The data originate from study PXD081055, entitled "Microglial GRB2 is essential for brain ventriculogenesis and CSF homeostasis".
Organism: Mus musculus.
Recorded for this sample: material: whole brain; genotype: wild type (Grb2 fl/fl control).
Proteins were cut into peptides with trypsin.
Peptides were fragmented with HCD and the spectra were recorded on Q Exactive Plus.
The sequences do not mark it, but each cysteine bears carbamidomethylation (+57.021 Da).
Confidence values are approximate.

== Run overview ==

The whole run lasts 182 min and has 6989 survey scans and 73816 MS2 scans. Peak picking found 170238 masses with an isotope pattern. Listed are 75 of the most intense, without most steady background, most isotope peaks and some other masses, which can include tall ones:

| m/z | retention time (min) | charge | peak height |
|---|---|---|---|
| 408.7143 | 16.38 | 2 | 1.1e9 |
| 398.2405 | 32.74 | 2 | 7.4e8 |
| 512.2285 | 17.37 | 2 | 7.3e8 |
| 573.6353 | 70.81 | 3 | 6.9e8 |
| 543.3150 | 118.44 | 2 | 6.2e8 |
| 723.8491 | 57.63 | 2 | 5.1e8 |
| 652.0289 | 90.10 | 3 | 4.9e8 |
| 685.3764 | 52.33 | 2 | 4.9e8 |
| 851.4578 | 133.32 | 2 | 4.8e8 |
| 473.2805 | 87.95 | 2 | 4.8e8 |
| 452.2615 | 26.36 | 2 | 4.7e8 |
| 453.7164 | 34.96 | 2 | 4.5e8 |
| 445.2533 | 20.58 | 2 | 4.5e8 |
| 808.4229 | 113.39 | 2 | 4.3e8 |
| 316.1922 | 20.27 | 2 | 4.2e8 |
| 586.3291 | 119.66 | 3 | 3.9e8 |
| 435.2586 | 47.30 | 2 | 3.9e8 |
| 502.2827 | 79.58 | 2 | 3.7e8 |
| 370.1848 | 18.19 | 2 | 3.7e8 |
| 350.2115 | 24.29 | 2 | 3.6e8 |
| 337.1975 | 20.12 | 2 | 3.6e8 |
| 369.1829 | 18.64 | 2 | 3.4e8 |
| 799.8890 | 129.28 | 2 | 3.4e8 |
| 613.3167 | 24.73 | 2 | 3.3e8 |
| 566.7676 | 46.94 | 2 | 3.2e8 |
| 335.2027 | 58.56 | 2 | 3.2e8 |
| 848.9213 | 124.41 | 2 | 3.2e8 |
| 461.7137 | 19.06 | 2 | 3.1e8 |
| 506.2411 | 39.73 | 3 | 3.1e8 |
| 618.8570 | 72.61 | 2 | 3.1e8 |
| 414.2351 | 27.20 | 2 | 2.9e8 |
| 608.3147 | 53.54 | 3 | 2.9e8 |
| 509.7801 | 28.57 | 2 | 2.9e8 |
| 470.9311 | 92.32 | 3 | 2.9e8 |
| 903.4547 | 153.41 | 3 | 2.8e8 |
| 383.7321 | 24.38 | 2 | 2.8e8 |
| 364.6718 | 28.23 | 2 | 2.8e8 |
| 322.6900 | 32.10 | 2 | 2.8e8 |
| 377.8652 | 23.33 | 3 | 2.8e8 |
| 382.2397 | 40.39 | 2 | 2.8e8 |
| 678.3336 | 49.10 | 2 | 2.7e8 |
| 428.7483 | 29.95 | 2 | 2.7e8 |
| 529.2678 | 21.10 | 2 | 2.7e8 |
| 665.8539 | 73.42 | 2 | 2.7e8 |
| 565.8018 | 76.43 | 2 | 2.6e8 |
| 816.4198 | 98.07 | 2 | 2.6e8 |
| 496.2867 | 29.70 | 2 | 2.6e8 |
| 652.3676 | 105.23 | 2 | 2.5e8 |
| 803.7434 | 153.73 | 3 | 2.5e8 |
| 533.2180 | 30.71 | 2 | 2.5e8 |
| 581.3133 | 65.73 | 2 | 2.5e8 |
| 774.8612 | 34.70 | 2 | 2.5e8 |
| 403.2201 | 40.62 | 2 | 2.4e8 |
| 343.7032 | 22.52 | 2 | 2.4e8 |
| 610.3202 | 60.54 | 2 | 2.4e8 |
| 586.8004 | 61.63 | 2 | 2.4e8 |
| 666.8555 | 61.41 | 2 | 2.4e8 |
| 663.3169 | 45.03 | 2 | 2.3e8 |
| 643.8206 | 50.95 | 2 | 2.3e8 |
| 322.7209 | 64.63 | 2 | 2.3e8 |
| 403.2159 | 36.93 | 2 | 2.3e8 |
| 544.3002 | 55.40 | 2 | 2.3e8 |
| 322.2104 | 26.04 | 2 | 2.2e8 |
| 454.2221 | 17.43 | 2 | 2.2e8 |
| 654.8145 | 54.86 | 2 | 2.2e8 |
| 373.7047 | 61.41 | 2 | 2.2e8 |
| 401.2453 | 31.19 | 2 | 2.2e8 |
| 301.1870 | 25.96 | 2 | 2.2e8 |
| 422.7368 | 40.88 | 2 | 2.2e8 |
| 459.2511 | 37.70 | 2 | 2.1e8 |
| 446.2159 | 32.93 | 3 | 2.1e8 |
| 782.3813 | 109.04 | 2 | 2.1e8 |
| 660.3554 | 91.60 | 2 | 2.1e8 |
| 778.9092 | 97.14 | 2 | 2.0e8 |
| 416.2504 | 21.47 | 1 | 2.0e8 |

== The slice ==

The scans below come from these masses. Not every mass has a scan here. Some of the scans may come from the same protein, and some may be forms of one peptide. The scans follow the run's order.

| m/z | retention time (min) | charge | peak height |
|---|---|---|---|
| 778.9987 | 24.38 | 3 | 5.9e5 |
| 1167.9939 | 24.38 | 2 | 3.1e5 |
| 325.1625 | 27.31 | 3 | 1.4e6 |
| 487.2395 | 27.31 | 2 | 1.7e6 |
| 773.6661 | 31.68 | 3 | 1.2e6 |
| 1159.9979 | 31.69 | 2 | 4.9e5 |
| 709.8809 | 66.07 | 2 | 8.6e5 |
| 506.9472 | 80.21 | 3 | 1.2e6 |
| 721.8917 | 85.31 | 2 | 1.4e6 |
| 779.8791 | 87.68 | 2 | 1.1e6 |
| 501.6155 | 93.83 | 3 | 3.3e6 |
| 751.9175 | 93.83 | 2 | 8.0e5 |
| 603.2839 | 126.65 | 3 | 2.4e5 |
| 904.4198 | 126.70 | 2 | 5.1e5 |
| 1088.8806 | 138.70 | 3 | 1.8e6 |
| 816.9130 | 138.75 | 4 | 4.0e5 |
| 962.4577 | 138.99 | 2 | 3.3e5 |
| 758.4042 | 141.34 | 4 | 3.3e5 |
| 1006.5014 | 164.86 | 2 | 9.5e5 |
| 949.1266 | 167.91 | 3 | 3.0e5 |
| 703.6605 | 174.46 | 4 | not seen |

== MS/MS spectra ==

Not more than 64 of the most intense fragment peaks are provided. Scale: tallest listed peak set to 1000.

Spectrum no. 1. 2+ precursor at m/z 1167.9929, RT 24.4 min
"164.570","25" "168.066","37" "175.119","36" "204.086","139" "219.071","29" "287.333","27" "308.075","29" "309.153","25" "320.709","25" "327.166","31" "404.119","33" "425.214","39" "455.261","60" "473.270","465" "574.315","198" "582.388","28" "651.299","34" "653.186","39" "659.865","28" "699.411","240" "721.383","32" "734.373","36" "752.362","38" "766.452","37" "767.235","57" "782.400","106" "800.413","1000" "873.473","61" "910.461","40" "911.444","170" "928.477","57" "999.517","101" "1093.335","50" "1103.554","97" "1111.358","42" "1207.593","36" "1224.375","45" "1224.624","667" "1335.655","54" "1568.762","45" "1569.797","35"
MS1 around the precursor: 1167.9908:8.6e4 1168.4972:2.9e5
ID: SEM[Oxidation]CENSEQPQAQPETPTQK
Posterior probability: 90%
Protein: Reticulon-3 (Rtn3, Q9ES97)
What each peak is: int. M[Oxidation]C = 308.075; int. PTQ-18 = 309.153; int. PTQ = 327.166; int. QPQA = 425.214; y4-18 = 455.261; y4 = 473.270; y5 = 574.315; b5 = 653.186; b6 = 767.235; y7-18 = 782.400; y7 = 800.413; y8-18 = 910.461; y8-17 = 911.444; y8 = 928.477; y9 = 999.517; b9-18 = 1093.335; b9 = 1111.358; y11-17 = 1207.593; y11 = 1224.624; y12-17 = 1335.655; y14 = 1568.762

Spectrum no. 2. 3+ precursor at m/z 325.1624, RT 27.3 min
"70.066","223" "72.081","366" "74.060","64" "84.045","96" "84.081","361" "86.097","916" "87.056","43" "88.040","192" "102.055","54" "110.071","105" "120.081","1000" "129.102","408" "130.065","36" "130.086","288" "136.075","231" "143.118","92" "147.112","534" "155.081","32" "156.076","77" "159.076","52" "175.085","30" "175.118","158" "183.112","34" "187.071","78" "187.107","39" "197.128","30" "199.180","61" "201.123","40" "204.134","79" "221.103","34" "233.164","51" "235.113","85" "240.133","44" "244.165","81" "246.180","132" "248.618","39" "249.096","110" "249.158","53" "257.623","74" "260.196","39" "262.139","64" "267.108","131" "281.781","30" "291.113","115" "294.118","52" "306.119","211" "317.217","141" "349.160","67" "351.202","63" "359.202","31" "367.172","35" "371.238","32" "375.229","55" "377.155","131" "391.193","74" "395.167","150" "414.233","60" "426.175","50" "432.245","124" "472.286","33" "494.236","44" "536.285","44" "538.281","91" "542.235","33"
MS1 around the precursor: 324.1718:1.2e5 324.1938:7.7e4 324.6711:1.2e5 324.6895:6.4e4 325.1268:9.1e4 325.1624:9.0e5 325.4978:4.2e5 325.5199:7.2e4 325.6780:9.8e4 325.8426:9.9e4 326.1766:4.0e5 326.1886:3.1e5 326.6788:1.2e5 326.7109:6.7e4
ID: EHGAFDAVK
Posterior probability: 99%
Protein: C-1-tetrahydrofolate synthase, cytoplasmic (Mthfd1, Q922D8)
What each peak is: immonium V = 72.081; y1(2+) = 74.060; immonium E-18 = 84.045; immonium K-17 = 84.081; immonium D = 88.040; a1 = 102.055; immonium H = 110.071; immonium F = 120.081; y1-18 = 129.102; y1-17 = 130.086; y1 = 147.112; int. DA-28 = 159.076; int. DA = 187.071; y2 = 246.180; b2-18 = 249.096; b2 = 267.108; b3-18 = 306.119; y3 = 317.217; a4 = 367.172; b4-18 = 377.155; b4 = 395.167; y4-18 = 414.233; y4 = 432.245; b5 = 542.235

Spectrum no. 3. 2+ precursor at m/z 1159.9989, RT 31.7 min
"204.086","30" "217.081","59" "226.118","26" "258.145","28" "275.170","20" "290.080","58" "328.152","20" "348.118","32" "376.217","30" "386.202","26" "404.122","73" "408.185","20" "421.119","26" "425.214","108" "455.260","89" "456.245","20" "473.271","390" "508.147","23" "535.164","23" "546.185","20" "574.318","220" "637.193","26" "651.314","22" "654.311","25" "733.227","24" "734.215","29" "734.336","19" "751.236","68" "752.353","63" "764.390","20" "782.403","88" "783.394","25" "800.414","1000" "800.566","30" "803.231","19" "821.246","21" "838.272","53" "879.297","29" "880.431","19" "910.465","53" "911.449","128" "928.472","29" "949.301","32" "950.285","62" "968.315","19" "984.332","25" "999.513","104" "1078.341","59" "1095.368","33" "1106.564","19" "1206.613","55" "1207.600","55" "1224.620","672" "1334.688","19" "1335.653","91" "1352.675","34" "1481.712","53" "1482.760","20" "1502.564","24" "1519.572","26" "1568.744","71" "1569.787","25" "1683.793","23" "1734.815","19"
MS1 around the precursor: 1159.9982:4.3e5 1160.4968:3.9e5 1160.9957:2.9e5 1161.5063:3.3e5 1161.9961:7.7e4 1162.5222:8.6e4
Compared with scan 1, the neutral mass is about 15.99 Da lighter. Shared peaks include that scan's y4, y5, y7, y8, y9, y11 and y14. Shifted by that mass: scan 1's b5 to 637.193, b6 to 751.236, b9 to 1095.368.
ID: SEMCENSEQPQAQPETPTQK
Posterior probability: 99%
Protein: Reticulon-3 (Rtn3, Q9ES97)
What each peak is: b2 = 217.081; int. QP = 226.118; y2-17 = 258.145; y2 = 275.170; int. CE = 290.080; int. PET = 328.152; b3 = 348.118; y3 = 376.217; int. CEN = 404.122; int. EMC = 421.119; int. QPQA = 425.214; y4-18 = 455.260; y4-17 = 456.245; y4 = 473.271; b4 = 508.147; int. MCEN = 535.164; y5 = 574.318; b5 = 637.193; int. PETPTQ = 654.311; b6-18 = 733.227; b6-17 = 734.215; b6 = 751.236; y7-18 = 782.403; y7-17 = 783.394; y7 = 800.414; b7-17 = 821.246; b7 = 838.272; y8-18 = 910.465; y8-17 = 911.449; y8 = 928.472; b8-18 = 949.301; b8-17 = 950.285; y9 = 999.513; b9-17 = 1078.341; b9 = 1095.368; y11-18 = 1206.613; y11-17 = 1207.600; y11 = 1224.620; y12-17 = 1335.653; y12 = 1352.675; y13 = 1481.712; b13-17 = 1502.564; b13 = 1519.572; y14 = 1568.744

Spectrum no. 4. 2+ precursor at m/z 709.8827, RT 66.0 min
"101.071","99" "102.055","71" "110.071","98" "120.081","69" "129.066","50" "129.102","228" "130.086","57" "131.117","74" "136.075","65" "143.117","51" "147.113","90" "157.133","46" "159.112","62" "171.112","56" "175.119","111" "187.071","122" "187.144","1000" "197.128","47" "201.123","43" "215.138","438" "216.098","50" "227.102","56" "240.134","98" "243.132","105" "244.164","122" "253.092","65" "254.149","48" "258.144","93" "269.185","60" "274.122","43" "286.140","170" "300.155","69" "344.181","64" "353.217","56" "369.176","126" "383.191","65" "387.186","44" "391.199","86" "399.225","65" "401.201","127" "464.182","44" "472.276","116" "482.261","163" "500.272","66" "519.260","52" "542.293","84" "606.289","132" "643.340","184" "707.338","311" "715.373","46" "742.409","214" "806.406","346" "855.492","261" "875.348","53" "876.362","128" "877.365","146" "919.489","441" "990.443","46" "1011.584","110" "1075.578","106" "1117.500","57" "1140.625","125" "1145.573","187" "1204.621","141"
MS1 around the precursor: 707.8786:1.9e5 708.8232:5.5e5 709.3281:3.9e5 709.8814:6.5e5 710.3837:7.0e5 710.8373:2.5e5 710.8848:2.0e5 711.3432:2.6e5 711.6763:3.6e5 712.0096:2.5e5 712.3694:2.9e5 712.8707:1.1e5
ID: TIEGVIVTSQM[Oxidation]PK
Posterior probability: 99%
Protein: AP-3 complex subunit mu-2 (Ap3m2, Q8R2R9)
What each peak is: immonium Q = 101.071; immonium E = 102.055; y1-18 = 129.102; y1-17 = 130.086; y1 = 147.113; int. EG = 187.071; a2 = 187.144; b2-18 = 197.128; int. VT = 201.123; b2 = 215.138; int. SQ = 216.098; int. IE = 243.132; y2 = 244.164; int. EGV = 286.140; int. IEG = 300.155; b3 = 344.181; b4-18 = 383.191; y3 = 391.199; int. IEGV = 399.225; b4 = 401.201; int. TSQM[Oxidation] = 464.182; a5 = 472.276; b5-18 = 482.261; b5 = 500.272; y4 = 519.260; y5-64 = 542.293; y5 = 606.289; y6-64 = 643.340; y6 = 707.338; y7-64 = 742.409; y7 = 806.406; y8-64 = 855.492; y8 = 919.489; y10-64 = 1011.584; y10 = 1075.578; y11-64 = 1140.625; y11 = 1204.621

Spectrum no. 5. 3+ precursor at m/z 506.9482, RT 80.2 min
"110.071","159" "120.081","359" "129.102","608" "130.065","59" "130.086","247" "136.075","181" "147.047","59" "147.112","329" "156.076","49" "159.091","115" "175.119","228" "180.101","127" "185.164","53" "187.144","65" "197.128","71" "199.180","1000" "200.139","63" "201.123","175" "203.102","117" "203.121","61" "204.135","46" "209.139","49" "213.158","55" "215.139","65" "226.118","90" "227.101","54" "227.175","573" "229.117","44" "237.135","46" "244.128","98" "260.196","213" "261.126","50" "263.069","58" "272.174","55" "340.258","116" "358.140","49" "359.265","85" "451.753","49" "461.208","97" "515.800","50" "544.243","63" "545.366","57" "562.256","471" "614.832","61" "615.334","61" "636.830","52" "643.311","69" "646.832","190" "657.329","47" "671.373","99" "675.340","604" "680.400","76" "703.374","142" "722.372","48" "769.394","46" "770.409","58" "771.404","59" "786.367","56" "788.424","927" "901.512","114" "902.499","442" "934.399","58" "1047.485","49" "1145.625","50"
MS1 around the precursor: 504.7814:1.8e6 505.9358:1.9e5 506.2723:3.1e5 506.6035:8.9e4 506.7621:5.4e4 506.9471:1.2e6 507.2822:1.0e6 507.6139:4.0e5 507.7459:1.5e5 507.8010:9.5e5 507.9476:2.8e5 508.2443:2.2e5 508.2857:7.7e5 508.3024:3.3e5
ID: ILM[Oxidation]DKPEMSVVLK
Posterior probability: 99%
Protein: Puromycin-sensitive aminopeptidase (Npepps, Q11011)
What each peak is: y1-18 = 129.102; y1-17 = 130.086; y1 = 147.112; int. VL-28 = 185.164; a2 = 199.180; int. VL = 213.158; int. PE = 227.101; b2 = 227.175; int. DK = 244.128; y2 = 260.196; int. LM[Oxidation] = 261.126; int. M[Oxidation]D = 263.069; int. PEM = 358.140; y3 = 359.265; y8(2+) = 451.753; y9(2+) = 515.800; int. PEMSV = 544.243; y5 = 545.366; y11-64(2+) = 614.832; y11-64(2+)+i = 615.334; int. PEMSVV = 643.311; y11(2+) = 646.832; y12-64(2+) = 671.373; y12(2+) = 703.374; y7-17 = 788.424; y8 = 902.499; y10 = 1145.625

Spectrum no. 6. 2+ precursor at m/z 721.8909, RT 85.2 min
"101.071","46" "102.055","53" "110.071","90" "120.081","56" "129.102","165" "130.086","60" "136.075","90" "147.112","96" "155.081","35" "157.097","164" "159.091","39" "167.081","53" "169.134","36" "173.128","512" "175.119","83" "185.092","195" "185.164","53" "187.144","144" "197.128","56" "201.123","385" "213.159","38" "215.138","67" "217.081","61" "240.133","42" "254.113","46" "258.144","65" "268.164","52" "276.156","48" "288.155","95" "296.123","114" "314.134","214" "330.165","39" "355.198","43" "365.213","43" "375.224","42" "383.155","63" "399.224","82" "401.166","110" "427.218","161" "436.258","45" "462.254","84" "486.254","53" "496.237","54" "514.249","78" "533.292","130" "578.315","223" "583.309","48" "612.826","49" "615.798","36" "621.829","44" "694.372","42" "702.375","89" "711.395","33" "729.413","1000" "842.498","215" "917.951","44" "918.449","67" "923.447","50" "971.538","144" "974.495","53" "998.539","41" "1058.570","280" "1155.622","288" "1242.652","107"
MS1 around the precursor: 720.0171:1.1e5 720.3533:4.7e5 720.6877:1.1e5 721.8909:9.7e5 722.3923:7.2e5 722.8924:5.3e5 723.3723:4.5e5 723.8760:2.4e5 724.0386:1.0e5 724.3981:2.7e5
ID: SLSPSELPVASVEK
Posterior probability: 99%
Protein: Reticulon-3 (Rtn3, Q9ES97)
What each peak is: immonium E = 102.055; y1-18 = 129.102; y1-17 = 130.086; y1 = 147.112; int. SP-28 = 157.097; int. SP-18 = 167.081; int. PV-28 = 169.134; a2 = 173.128; int. SP = 185.092; int. PV = 197.128; b2 = 201.123; int. SE = 217.081; y2-18 = 258.144; int. PVA = 268.164; y2 = 276.156; b3 = 288.155; int. PSE-18 = 296.123; int. PSE = 314.134; int. SEL = 330.165; int. PVAS = 355.198; y7(2+) = 365.213; y3 = 375.224; int. SPSE = 401.166; int. PSEL = 427.218; y4 = 462.254; y5 = 533.292; y11(2+) = 578.315; int. PVASVE = 583.309; y12-18(2+) = 612.826; y12(2+) = 621.829; y7-18 = 711.395; y7 = 729.413; y8 = 842.498; y9 = 971.538; y10 = 1058.570; y11 = 1155.622; y12 = 1242.652

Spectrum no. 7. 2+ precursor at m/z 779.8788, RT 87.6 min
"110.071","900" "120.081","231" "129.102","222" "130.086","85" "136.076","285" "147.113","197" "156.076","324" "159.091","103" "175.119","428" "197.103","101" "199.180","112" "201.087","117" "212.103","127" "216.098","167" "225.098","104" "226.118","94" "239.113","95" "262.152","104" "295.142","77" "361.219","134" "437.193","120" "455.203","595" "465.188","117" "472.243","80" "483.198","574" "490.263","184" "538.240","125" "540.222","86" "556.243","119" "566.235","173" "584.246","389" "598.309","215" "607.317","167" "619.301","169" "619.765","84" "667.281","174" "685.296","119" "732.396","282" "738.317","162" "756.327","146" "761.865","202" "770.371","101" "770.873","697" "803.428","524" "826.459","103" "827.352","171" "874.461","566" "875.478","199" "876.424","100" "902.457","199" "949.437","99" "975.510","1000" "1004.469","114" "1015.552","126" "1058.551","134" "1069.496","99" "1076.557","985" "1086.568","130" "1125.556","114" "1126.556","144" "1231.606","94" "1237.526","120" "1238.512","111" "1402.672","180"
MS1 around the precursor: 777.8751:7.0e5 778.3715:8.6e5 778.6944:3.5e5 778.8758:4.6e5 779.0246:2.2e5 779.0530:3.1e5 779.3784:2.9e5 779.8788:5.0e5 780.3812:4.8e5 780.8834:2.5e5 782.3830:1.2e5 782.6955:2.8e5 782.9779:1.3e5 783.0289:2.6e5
ID: [Gln->pyro-Glu]-QFSHTTAALEEVSR
Posterior probability: 99%
Protein: Reticulon-3 (Rtn3, Q9ES97)
What each peak is: immonium H = 110.071; immonium F = 120.081; y1 = 175.119; int. SH-28 = 197.103; int. SH = 225.098; int. HT = 239.113; y2 = 262.152; y3 = 361.219; a4 = 455.203; b4-18 = 465.188; b4 = 483.198; y4 = 490.263; b5-18 = 566.235; b5 = 584.246; y11-18(2+) = 598.309; y11(2+) = 607.317; y5 = 619.301; b6-18 = 667.281; b6 = 685.296; y6 = 732.396; b7-18 = 738.317; b7 = 756.327; parent-18(2+) = 770.873; y7 = 803.428; y8 = 874.461; y9 = 975.510; y10-18 = 1058.551; b10 = 1069.496; y10 = 1076.557

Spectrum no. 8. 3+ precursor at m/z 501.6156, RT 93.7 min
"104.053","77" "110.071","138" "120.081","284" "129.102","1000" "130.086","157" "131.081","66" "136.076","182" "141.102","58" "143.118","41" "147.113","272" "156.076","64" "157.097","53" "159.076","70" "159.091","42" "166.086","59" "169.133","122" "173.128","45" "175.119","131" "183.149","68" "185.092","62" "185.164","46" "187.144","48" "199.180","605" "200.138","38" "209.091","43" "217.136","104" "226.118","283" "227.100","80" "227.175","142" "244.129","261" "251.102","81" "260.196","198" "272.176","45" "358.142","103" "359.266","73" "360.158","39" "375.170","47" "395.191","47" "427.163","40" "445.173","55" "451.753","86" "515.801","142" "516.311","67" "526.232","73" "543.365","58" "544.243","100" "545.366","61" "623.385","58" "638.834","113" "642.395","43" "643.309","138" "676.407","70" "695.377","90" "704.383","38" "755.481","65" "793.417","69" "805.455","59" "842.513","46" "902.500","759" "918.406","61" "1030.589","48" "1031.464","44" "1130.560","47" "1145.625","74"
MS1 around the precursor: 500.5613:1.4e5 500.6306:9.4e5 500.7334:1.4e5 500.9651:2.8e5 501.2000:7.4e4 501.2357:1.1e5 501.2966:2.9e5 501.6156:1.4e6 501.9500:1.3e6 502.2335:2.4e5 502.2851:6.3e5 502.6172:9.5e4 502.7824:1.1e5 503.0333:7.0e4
Relative to scan 5, the neutral mass is about 16.00 Da lighter. Recurring here: that scan's y1, y2, y3, y5, y8, y8(2+), y9(2+) and y10. Shifted by that mass, divided by the ion's charge: scan 5's y11(2+) to 638.834, y12(2+) to 695.377.
ID: ILMDKPEMSVVLK
Posterior probability: 99%
Protein: Puromycin-sensitive aminopeptidase (Npepps, Q11011)
What each peak is: immonium M = 104.053; y1-18 = 129.102; y1-17 = 130.086; y1 = 147.113; a2 = 199.180; b2 = 227.175; y2 = 260.196; int. PEM = 358.142; y3 = 359.266; int. LMD = 360.158; int. MDK = 375.170; int. PEMS = 445.173; y8(2+) = 451.753; y9(2+) = 515.801; int. PEMSV = 544.243; y5 = 545.366; y11(2+) = 638.834; int. PEMSVV = 643.309; y6 = 676.407; y12(2+) = 695.377; y7 = 805.455; y8 = 902.500; y9 = 1030.589; y10 = 1145.625

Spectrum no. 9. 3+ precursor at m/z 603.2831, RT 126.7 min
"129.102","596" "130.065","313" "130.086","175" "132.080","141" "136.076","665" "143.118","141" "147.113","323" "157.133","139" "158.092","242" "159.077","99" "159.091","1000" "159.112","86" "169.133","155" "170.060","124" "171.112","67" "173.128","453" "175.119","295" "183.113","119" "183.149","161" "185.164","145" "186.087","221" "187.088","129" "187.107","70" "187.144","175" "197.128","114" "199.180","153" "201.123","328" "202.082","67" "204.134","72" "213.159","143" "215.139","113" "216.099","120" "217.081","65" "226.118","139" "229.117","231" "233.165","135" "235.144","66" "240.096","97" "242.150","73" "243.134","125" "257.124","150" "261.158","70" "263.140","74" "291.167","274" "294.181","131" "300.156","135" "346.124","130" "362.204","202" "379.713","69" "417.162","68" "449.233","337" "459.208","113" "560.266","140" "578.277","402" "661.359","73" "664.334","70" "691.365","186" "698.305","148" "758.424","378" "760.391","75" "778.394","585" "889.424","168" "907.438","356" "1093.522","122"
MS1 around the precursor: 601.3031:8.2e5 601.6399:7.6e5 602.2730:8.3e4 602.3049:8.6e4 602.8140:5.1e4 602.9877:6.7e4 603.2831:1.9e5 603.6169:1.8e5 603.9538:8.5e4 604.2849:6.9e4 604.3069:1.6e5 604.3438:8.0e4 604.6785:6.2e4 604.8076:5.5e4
ID: NAATEDLWESLESASGK
Posterior probability: 99%
Protein: Puromycin-sensitive aminopeptidase (Npepps, Q11011)
What each peak is: y1-18 = 129.102; y1-17 = 130.086; y1 = 147.113; a2 = 158.092; int. SA = 159.077; immonium W = 159.091; int. SL-28 = 173.128; int. SL-18 = 183.113; b2 = 186.087; y2-17 = 187.107; int. SL = 201.123; y2 = 204.134; int. LE-28 = 215.139; int. ASG = 216.099; int. ES = 217.081; int. DL = 229.117; b3-17 = 240.096; int. LE = 243.134; b3 = 257.124; y3 = 291.167; int. TED = 346.124; y4 = 362.204; int. ATED = 417.162; y5 = 449.233; int. TEDL = 459.208; y6-18 = 560.266; y6 = 578.277; y7 = 691.365; b7-17 = 698.305; y8-18 = 760.391; y8 = 778.394; y9-18 = 889.424; y9 = 907.438; y10 = 1093.522

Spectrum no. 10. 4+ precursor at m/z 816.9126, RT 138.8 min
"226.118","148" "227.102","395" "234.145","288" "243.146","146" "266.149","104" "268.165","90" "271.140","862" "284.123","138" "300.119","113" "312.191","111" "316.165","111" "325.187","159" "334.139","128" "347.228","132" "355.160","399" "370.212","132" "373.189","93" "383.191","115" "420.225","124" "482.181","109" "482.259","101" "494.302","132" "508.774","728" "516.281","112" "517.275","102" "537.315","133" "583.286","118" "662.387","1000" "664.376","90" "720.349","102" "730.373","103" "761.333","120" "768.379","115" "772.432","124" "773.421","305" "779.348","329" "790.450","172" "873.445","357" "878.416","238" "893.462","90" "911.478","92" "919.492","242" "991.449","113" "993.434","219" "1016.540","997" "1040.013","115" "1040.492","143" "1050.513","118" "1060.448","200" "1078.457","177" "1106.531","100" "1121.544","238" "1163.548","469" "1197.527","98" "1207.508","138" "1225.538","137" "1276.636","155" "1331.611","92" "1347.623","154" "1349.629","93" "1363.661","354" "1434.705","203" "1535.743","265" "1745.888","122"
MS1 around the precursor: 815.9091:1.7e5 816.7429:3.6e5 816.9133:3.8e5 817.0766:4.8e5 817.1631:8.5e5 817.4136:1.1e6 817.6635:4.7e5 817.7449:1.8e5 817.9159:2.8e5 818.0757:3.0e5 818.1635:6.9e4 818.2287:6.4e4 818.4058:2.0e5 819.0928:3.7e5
ID: VDAPVSLATGIPCSHPSIPDSFPEQPAFLSK
Posterior probability: 90%
Protein: Reticulon-3 (Rtn3, Q9ES97)
What each peak is: y2 = 234.145; int. APV = 268.165; int. DAP = 284.123; int. PDS = 300.119; int. PAF = 316.165; y3 = 347.228; int. PEQ = 355.160; b4 = 383.191; int. PCSH = 482.181; b5 = 482.259; y4 = 494.302; y9(2+) = 508.774; int. PAFLS = 516.281; y6 = 662.387; b7-18 = 664.376; y7-18 = 772.432; y7-17 = 773.421; y7 = 790.450; b10-18 = 893.462; b10 = 911.478; y8 = 919.492; y9 = 1016.540

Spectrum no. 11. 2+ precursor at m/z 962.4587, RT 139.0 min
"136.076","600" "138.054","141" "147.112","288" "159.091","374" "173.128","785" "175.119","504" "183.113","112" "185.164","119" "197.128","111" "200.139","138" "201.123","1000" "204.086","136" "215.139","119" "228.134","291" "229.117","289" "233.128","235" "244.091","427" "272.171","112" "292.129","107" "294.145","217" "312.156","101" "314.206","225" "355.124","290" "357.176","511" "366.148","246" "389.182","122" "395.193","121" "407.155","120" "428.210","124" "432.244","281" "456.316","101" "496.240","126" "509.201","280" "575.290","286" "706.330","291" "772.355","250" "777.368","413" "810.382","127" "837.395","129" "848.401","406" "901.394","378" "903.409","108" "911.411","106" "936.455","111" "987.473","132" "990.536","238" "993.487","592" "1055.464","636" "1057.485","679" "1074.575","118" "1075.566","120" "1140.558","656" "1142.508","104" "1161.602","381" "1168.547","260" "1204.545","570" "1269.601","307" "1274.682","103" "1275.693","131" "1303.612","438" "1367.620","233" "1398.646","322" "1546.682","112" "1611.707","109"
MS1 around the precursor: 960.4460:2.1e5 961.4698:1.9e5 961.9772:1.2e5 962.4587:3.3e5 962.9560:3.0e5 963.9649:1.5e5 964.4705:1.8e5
ID: SLIDQYFGVEFETTM[Oxidation]K
Posterior probability: 99%
Protein: Ubiquitin carboxyl-terminal hydrolase 14 (Usp14, Q9JMA1)
What each peak is: immonium Y = 136.076; y1 = 147.112; a2 = 173.128; b2-18 = 183.113; b2 = 201.123; y2 = 294.145; b3 = 314.206; y3 = 395.193; int. DQY = 407.155; y4-64 = 432.244; y4 = 496.240; y6 = 772.355; y7-64 = 837.395; y7 = 901.394; y9-64 = 993.487; y9 = 1057.485; y10-64 = 1140.558; y10 = 1204.545; y11-64 = 1303.612; y11 = 1367.620
Apparently also in the isolation window: NLEAVETLGSTSTICSDK, 2+, precursor 962.96. Ions: b2 = 228.134; b3 = 357.176; b4 = 428.210; y4 = 509.201; y8 = 911.411; y10 = 1055.464; y11 = 1168.547; y12 = 1269.601; y13 = 1398.646

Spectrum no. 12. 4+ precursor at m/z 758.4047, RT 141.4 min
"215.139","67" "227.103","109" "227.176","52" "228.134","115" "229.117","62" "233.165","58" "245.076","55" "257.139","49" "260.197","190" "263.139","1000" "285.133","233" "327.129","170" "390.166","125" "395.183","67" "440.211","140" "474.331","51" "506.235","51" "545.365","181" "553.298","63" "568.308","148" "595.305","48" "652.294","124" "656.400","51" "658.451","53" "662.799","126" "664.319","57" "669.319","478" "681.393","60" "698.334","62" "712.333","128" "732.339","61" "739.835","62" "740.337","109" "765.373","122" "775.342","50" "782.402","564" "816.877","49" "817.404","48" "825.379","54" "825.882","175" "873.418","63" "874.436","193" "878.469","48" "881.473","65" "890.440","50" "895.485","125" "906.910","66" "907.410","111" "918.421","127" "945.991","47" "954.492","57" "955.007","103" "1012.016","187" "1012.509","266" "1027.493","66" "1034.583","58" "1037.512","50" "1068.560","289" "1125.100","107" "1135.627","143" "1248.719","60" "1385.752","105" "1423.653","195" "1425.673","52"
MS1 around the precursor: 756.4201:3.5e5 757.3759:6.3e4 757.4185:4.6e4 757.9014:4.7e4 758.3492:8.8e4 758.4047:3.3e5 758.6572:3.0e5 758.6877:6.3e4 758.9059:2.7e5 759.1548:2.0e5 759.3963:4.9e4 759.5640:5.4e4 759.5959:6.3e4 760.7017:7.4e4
ID: DVKPDNILLDEQGHAHLTDFNIATIIK
Posterior probability: 99%
Protein: Serine/threonine-protein kinase 32C (Stk32c, Q8QZV4)
What each peak is: y2 = 260.197; int. PDN = 327.129; int. PDNI = 440.211; y4 = 474.331; y5 = 545.365; b10-18(2+) = 553.298; b6-17 = 652.294; y6 = 658.451; b6 = 669.319; b7-17 = 765.373; b7 = 782.402; b8-17 = 878.469; y16-17(2+) = 881.473; b8 = 895.485; y17-17(2+) = 945.991; y17(2+) = 954.492; y18(2+) = 1012.016; y9 = 1034.583; y19(2+) = 1068.560; y20(2+) = 1125.100; y10 = 1135.627; y11 = 1248.719

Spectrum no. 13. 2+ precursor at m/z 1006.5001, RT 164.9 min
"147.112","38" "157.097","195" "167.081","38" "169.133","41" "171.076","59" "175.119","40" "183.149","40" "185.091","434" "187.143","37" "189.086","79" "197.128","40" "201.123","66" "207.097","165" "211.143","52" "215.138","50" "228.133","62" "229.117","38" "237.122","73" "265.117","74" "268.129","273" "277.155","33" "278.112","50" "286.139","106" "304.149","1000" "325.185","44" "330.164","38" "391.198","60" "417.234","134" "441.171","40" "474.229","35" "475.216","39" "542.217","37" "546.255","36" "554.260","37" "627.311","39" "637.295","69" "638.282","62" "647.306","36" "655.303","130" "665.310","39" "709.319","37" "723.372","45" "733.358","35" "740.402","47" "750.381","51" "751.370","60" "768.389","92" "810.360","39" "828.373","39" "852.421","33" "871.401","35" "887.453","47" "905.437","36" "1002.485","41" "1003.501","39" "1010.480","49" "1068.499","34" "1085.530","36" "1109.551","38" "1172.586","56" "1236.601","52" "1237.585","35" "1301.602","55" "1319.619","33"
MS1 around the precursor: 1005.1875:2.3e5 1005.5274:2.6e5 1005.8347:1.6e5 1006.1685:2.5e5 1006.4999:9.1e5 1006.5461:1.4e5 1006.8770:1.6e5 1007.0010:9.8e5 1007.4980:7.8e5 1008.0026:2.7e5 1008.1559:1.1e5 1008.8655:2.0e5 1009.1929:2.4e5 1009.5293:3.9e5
ID: TYYNLITSFSELYLPST
Posterior probability: 99%
Protein: Enolase-phosphatase E1 (Enoph1, Q8BGB7)
What each peak is: int. PS-28 = 157.097; int. PS-18 = 167.081; int. LP-28 = 183.149; int. PS = 185.091; int. IT-28 = 187.143; y2-18 = 189.086; int. IT-18 = 197.128; y2 = 207.097; int. LP = 211.143; int. IT = 215.138; int. NL = 228.133; a2 = 237.122; b2 = 265.117; int. LY = 277.155; int. YN = 278.112; y3-18 = 286.139; y3 = 304.149; int. SEL = 330.164; int. YNL = 391.198; y4 = 417.234; b4 = 542.217; int. YYNL = 554.260; a5 = 627.311; b5-18 = 637.295; b5-17 = 638.282; b5 = 655.303; b6-18 = 750.381; b6-17 = 751.370; b6 = 768.389; b7-17 = 852.421; b9-18 = 1085.530; b11-18 = 1301.602; b11 = 1319.619

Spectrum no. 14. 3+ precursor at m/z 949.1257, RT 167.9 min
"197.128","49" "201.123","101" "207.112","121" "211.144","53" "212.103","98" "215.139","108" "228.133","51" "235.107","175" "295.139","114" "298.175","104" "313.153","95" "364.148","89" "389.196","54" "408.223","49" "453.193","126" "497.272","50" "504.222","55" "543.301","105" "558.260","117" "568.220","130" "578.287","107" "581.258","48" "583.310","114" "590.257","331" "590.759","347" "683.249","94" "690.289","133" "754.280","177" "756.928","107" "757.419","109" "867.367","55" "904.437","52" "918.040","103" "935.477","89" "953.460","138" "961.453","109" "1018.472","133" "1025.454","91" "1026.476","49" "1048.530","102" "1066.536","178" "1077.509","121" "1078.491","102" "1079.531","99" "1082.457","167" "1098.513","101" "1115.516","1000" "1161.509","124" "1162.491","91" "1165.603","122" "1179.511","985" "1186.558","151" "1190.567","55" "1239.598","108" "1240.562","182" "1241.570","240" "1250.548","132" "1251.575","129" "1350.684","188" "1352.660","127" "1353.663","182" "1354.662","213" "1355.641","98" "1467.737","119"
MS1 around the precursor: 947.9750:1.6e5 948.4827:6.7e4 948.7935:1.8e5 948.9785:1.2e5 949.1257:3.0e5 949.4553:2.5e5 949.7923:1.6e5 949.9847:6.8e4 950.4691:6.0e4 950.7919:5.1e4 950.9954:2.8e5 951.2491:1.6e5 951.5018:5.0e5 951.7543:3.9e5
ID: YAETLFDILVAGGMLAPGGTLADDMM[Oxidation]R at M+1
Posterior probability: 50%
Alternatives: YAETLFDILVAGGMLAPGGTLADDM[Oxidation]MR at M+1 - 45%
Same sequence; the site is what is uncertain.
Protein: eIF5-mimic protein 2 (Bzw1, Q9CQC6)
What each peak is (best match): int. TL-18 = 197.128; a2 = 207.112; int. PGG = 212.103; int. TL = 215.139; int. VAG = 228.133; b2 = 235.107; b3 = 364.148; y3-64 = 389.196; y3 = 453.193; int. PGGTLA = 497.272; y9-18(2+) = 504.222; y11-64(2+) = 558.260; y4 = 568.220; b5 = 578.287; y11-18(2+) = 581.258; y11(2+) = 590.257; y11(2+)+i = 590.759; y5 = 683.249; y6-64 = 690.289; y6 = 754.280; y7 = 867.367; b8 = 953.460; b9-18 = 1048.530; b9 = 1066.536; y10 = 1082.457; y11-64 = 1115.516; y11-18 = 1161.509; y11-17 = 1162.491; b10 = 1165.603; y11 = 1179.511; y12 = 1250.548; b13 = 1350.684

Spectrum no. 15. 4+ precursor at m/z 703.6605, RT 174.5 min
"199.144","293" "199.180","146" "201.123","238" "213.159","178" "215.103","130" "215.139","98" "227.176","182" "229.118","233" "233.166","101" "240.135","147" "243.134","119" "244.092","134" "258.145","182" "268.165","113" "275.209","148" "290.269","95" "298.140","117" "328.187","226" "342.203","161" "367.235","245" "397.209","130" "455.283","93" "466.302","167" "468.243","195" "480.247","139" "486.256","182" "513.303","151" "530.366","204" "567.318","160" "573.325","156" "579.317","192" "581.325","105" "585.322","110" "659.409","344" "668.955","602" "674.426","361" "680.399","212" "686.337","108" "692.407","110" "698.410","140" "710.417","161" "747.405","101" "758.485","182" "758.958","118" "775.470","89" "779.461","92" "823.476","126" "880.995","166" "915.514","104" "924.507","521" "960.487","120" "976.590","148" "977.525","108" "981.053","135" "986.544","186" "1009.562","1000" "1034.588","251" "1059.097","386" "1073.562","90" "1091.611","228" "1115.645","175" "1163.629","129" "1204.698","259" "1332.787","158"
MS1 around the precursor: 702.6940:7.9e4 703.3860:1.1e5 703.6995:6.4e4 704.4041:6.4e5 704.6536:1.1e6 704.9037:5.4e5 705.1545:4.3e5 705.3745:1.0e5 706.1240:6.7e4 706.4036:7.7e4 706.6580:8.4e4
ID: VVVSVPAEVTVILLDIEGTTTPIAFVK at M+1
Posterior probability: 60%
Protein: Enolase-phosphatase E1 (Enoph1, Q8BGB7), if the peptide is right
What each peak is: b2 = 199.144; b4-18 = 367.235; b5-18 = 466.302; y6 = 674.426; y7 = 775.470; y10 = 1034.588; y11 = 1163.629; y23-18(2+) = 1204.698

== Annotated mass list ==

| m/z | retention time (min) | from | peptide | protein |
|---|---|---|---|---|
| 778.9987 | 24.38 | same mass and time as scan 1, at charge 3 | SEM[Oxidation]CENSEQPQAQPETPTQK | Rtn3 |
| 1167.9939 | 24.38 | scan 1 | SEM[Oxidation]CENSEQPQAQPETPTQK | Rtn3 |
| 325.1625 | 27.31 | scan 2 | EHGAFDAVK | Mthfd1 |
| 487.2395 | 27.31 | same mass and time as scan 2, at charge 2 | EHGAFDAVK | Mthfd1 |
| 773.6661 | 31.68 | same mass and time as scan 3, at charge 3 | SEMCENSEQPQAQPETPTQK | Rtn3 |
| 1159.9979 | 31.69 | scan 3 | SEMCENSEQPQAQPETPTQK | Rtn3 |
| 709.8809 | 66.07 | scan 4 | TIEGVIVTSQM[Oxidation]PK | Ap3m2 |
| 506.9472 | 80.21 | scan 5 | ILM[Oxidation]DKPEMSVVLK | Npepps |
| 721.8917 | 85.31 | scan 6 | SLSPSELPVASVEK | Rtn3 |
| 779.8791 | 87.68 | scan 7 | [Gln->pyro-Glu]-QFSHTTAALEEVSR | Rtn3 |
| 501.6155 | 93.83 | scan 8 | ILMDKPEMSVVLK | Npepps |
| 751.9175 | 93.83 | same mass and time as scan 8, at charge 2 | ILMDKPEMSVVLK | Npepps |
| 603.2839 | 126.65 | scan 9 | NAATEDLWESLESASGK | Npepps |
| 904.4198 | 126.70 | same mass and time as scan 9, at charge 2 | NAATEDLWESLESASGK | Npepps |
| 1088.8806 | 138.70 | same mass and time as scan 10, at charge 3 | VDAPVSLATGIPCSHPSIPDSFPEQPAFLSK | Rtn3 |
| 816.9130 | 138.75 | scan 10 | VDAPVSLATGIPCSHPSIPDSFPEQPAFLSK | Rtn3 |
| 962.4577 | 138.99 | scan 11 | SLIDQYFGVEFETTM[Oxidation]K | Usp14 |
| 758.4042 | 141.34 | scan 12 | DVKPDNILLDEQGHAHLTDFNIATIIK | Stk32c |
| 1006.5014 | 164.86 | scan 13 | TYYNLITSFSELYLPST | Enoph1 |
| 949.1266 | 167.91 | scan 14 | YAETLFDILVAGGMLAPGGTLADDMM[Oxidation]R at M+1 (site uncertain) | Bzw1 |
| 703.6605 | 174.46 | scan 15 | VVVSVPAEVTVILLDIEGTTTPIAFVK at M+1 (uncertain) | Enoph1, if the peptide is right |

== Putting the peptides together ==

- Scans 1, 3, 6, 7 and 10: 4 peptides of Reticulon-3 (Rtn3, Q9ES97). These scans cover residues 141-171, 215-228, 301-314 and 509-528 of its 964 residues.
- Scans 5, 8 and 9: 2 peptides of Puromycin-sensitive aminopeptidase (Npepps, Q11011). These scans cover residues 473-489 and 560-572 of its 920 residues.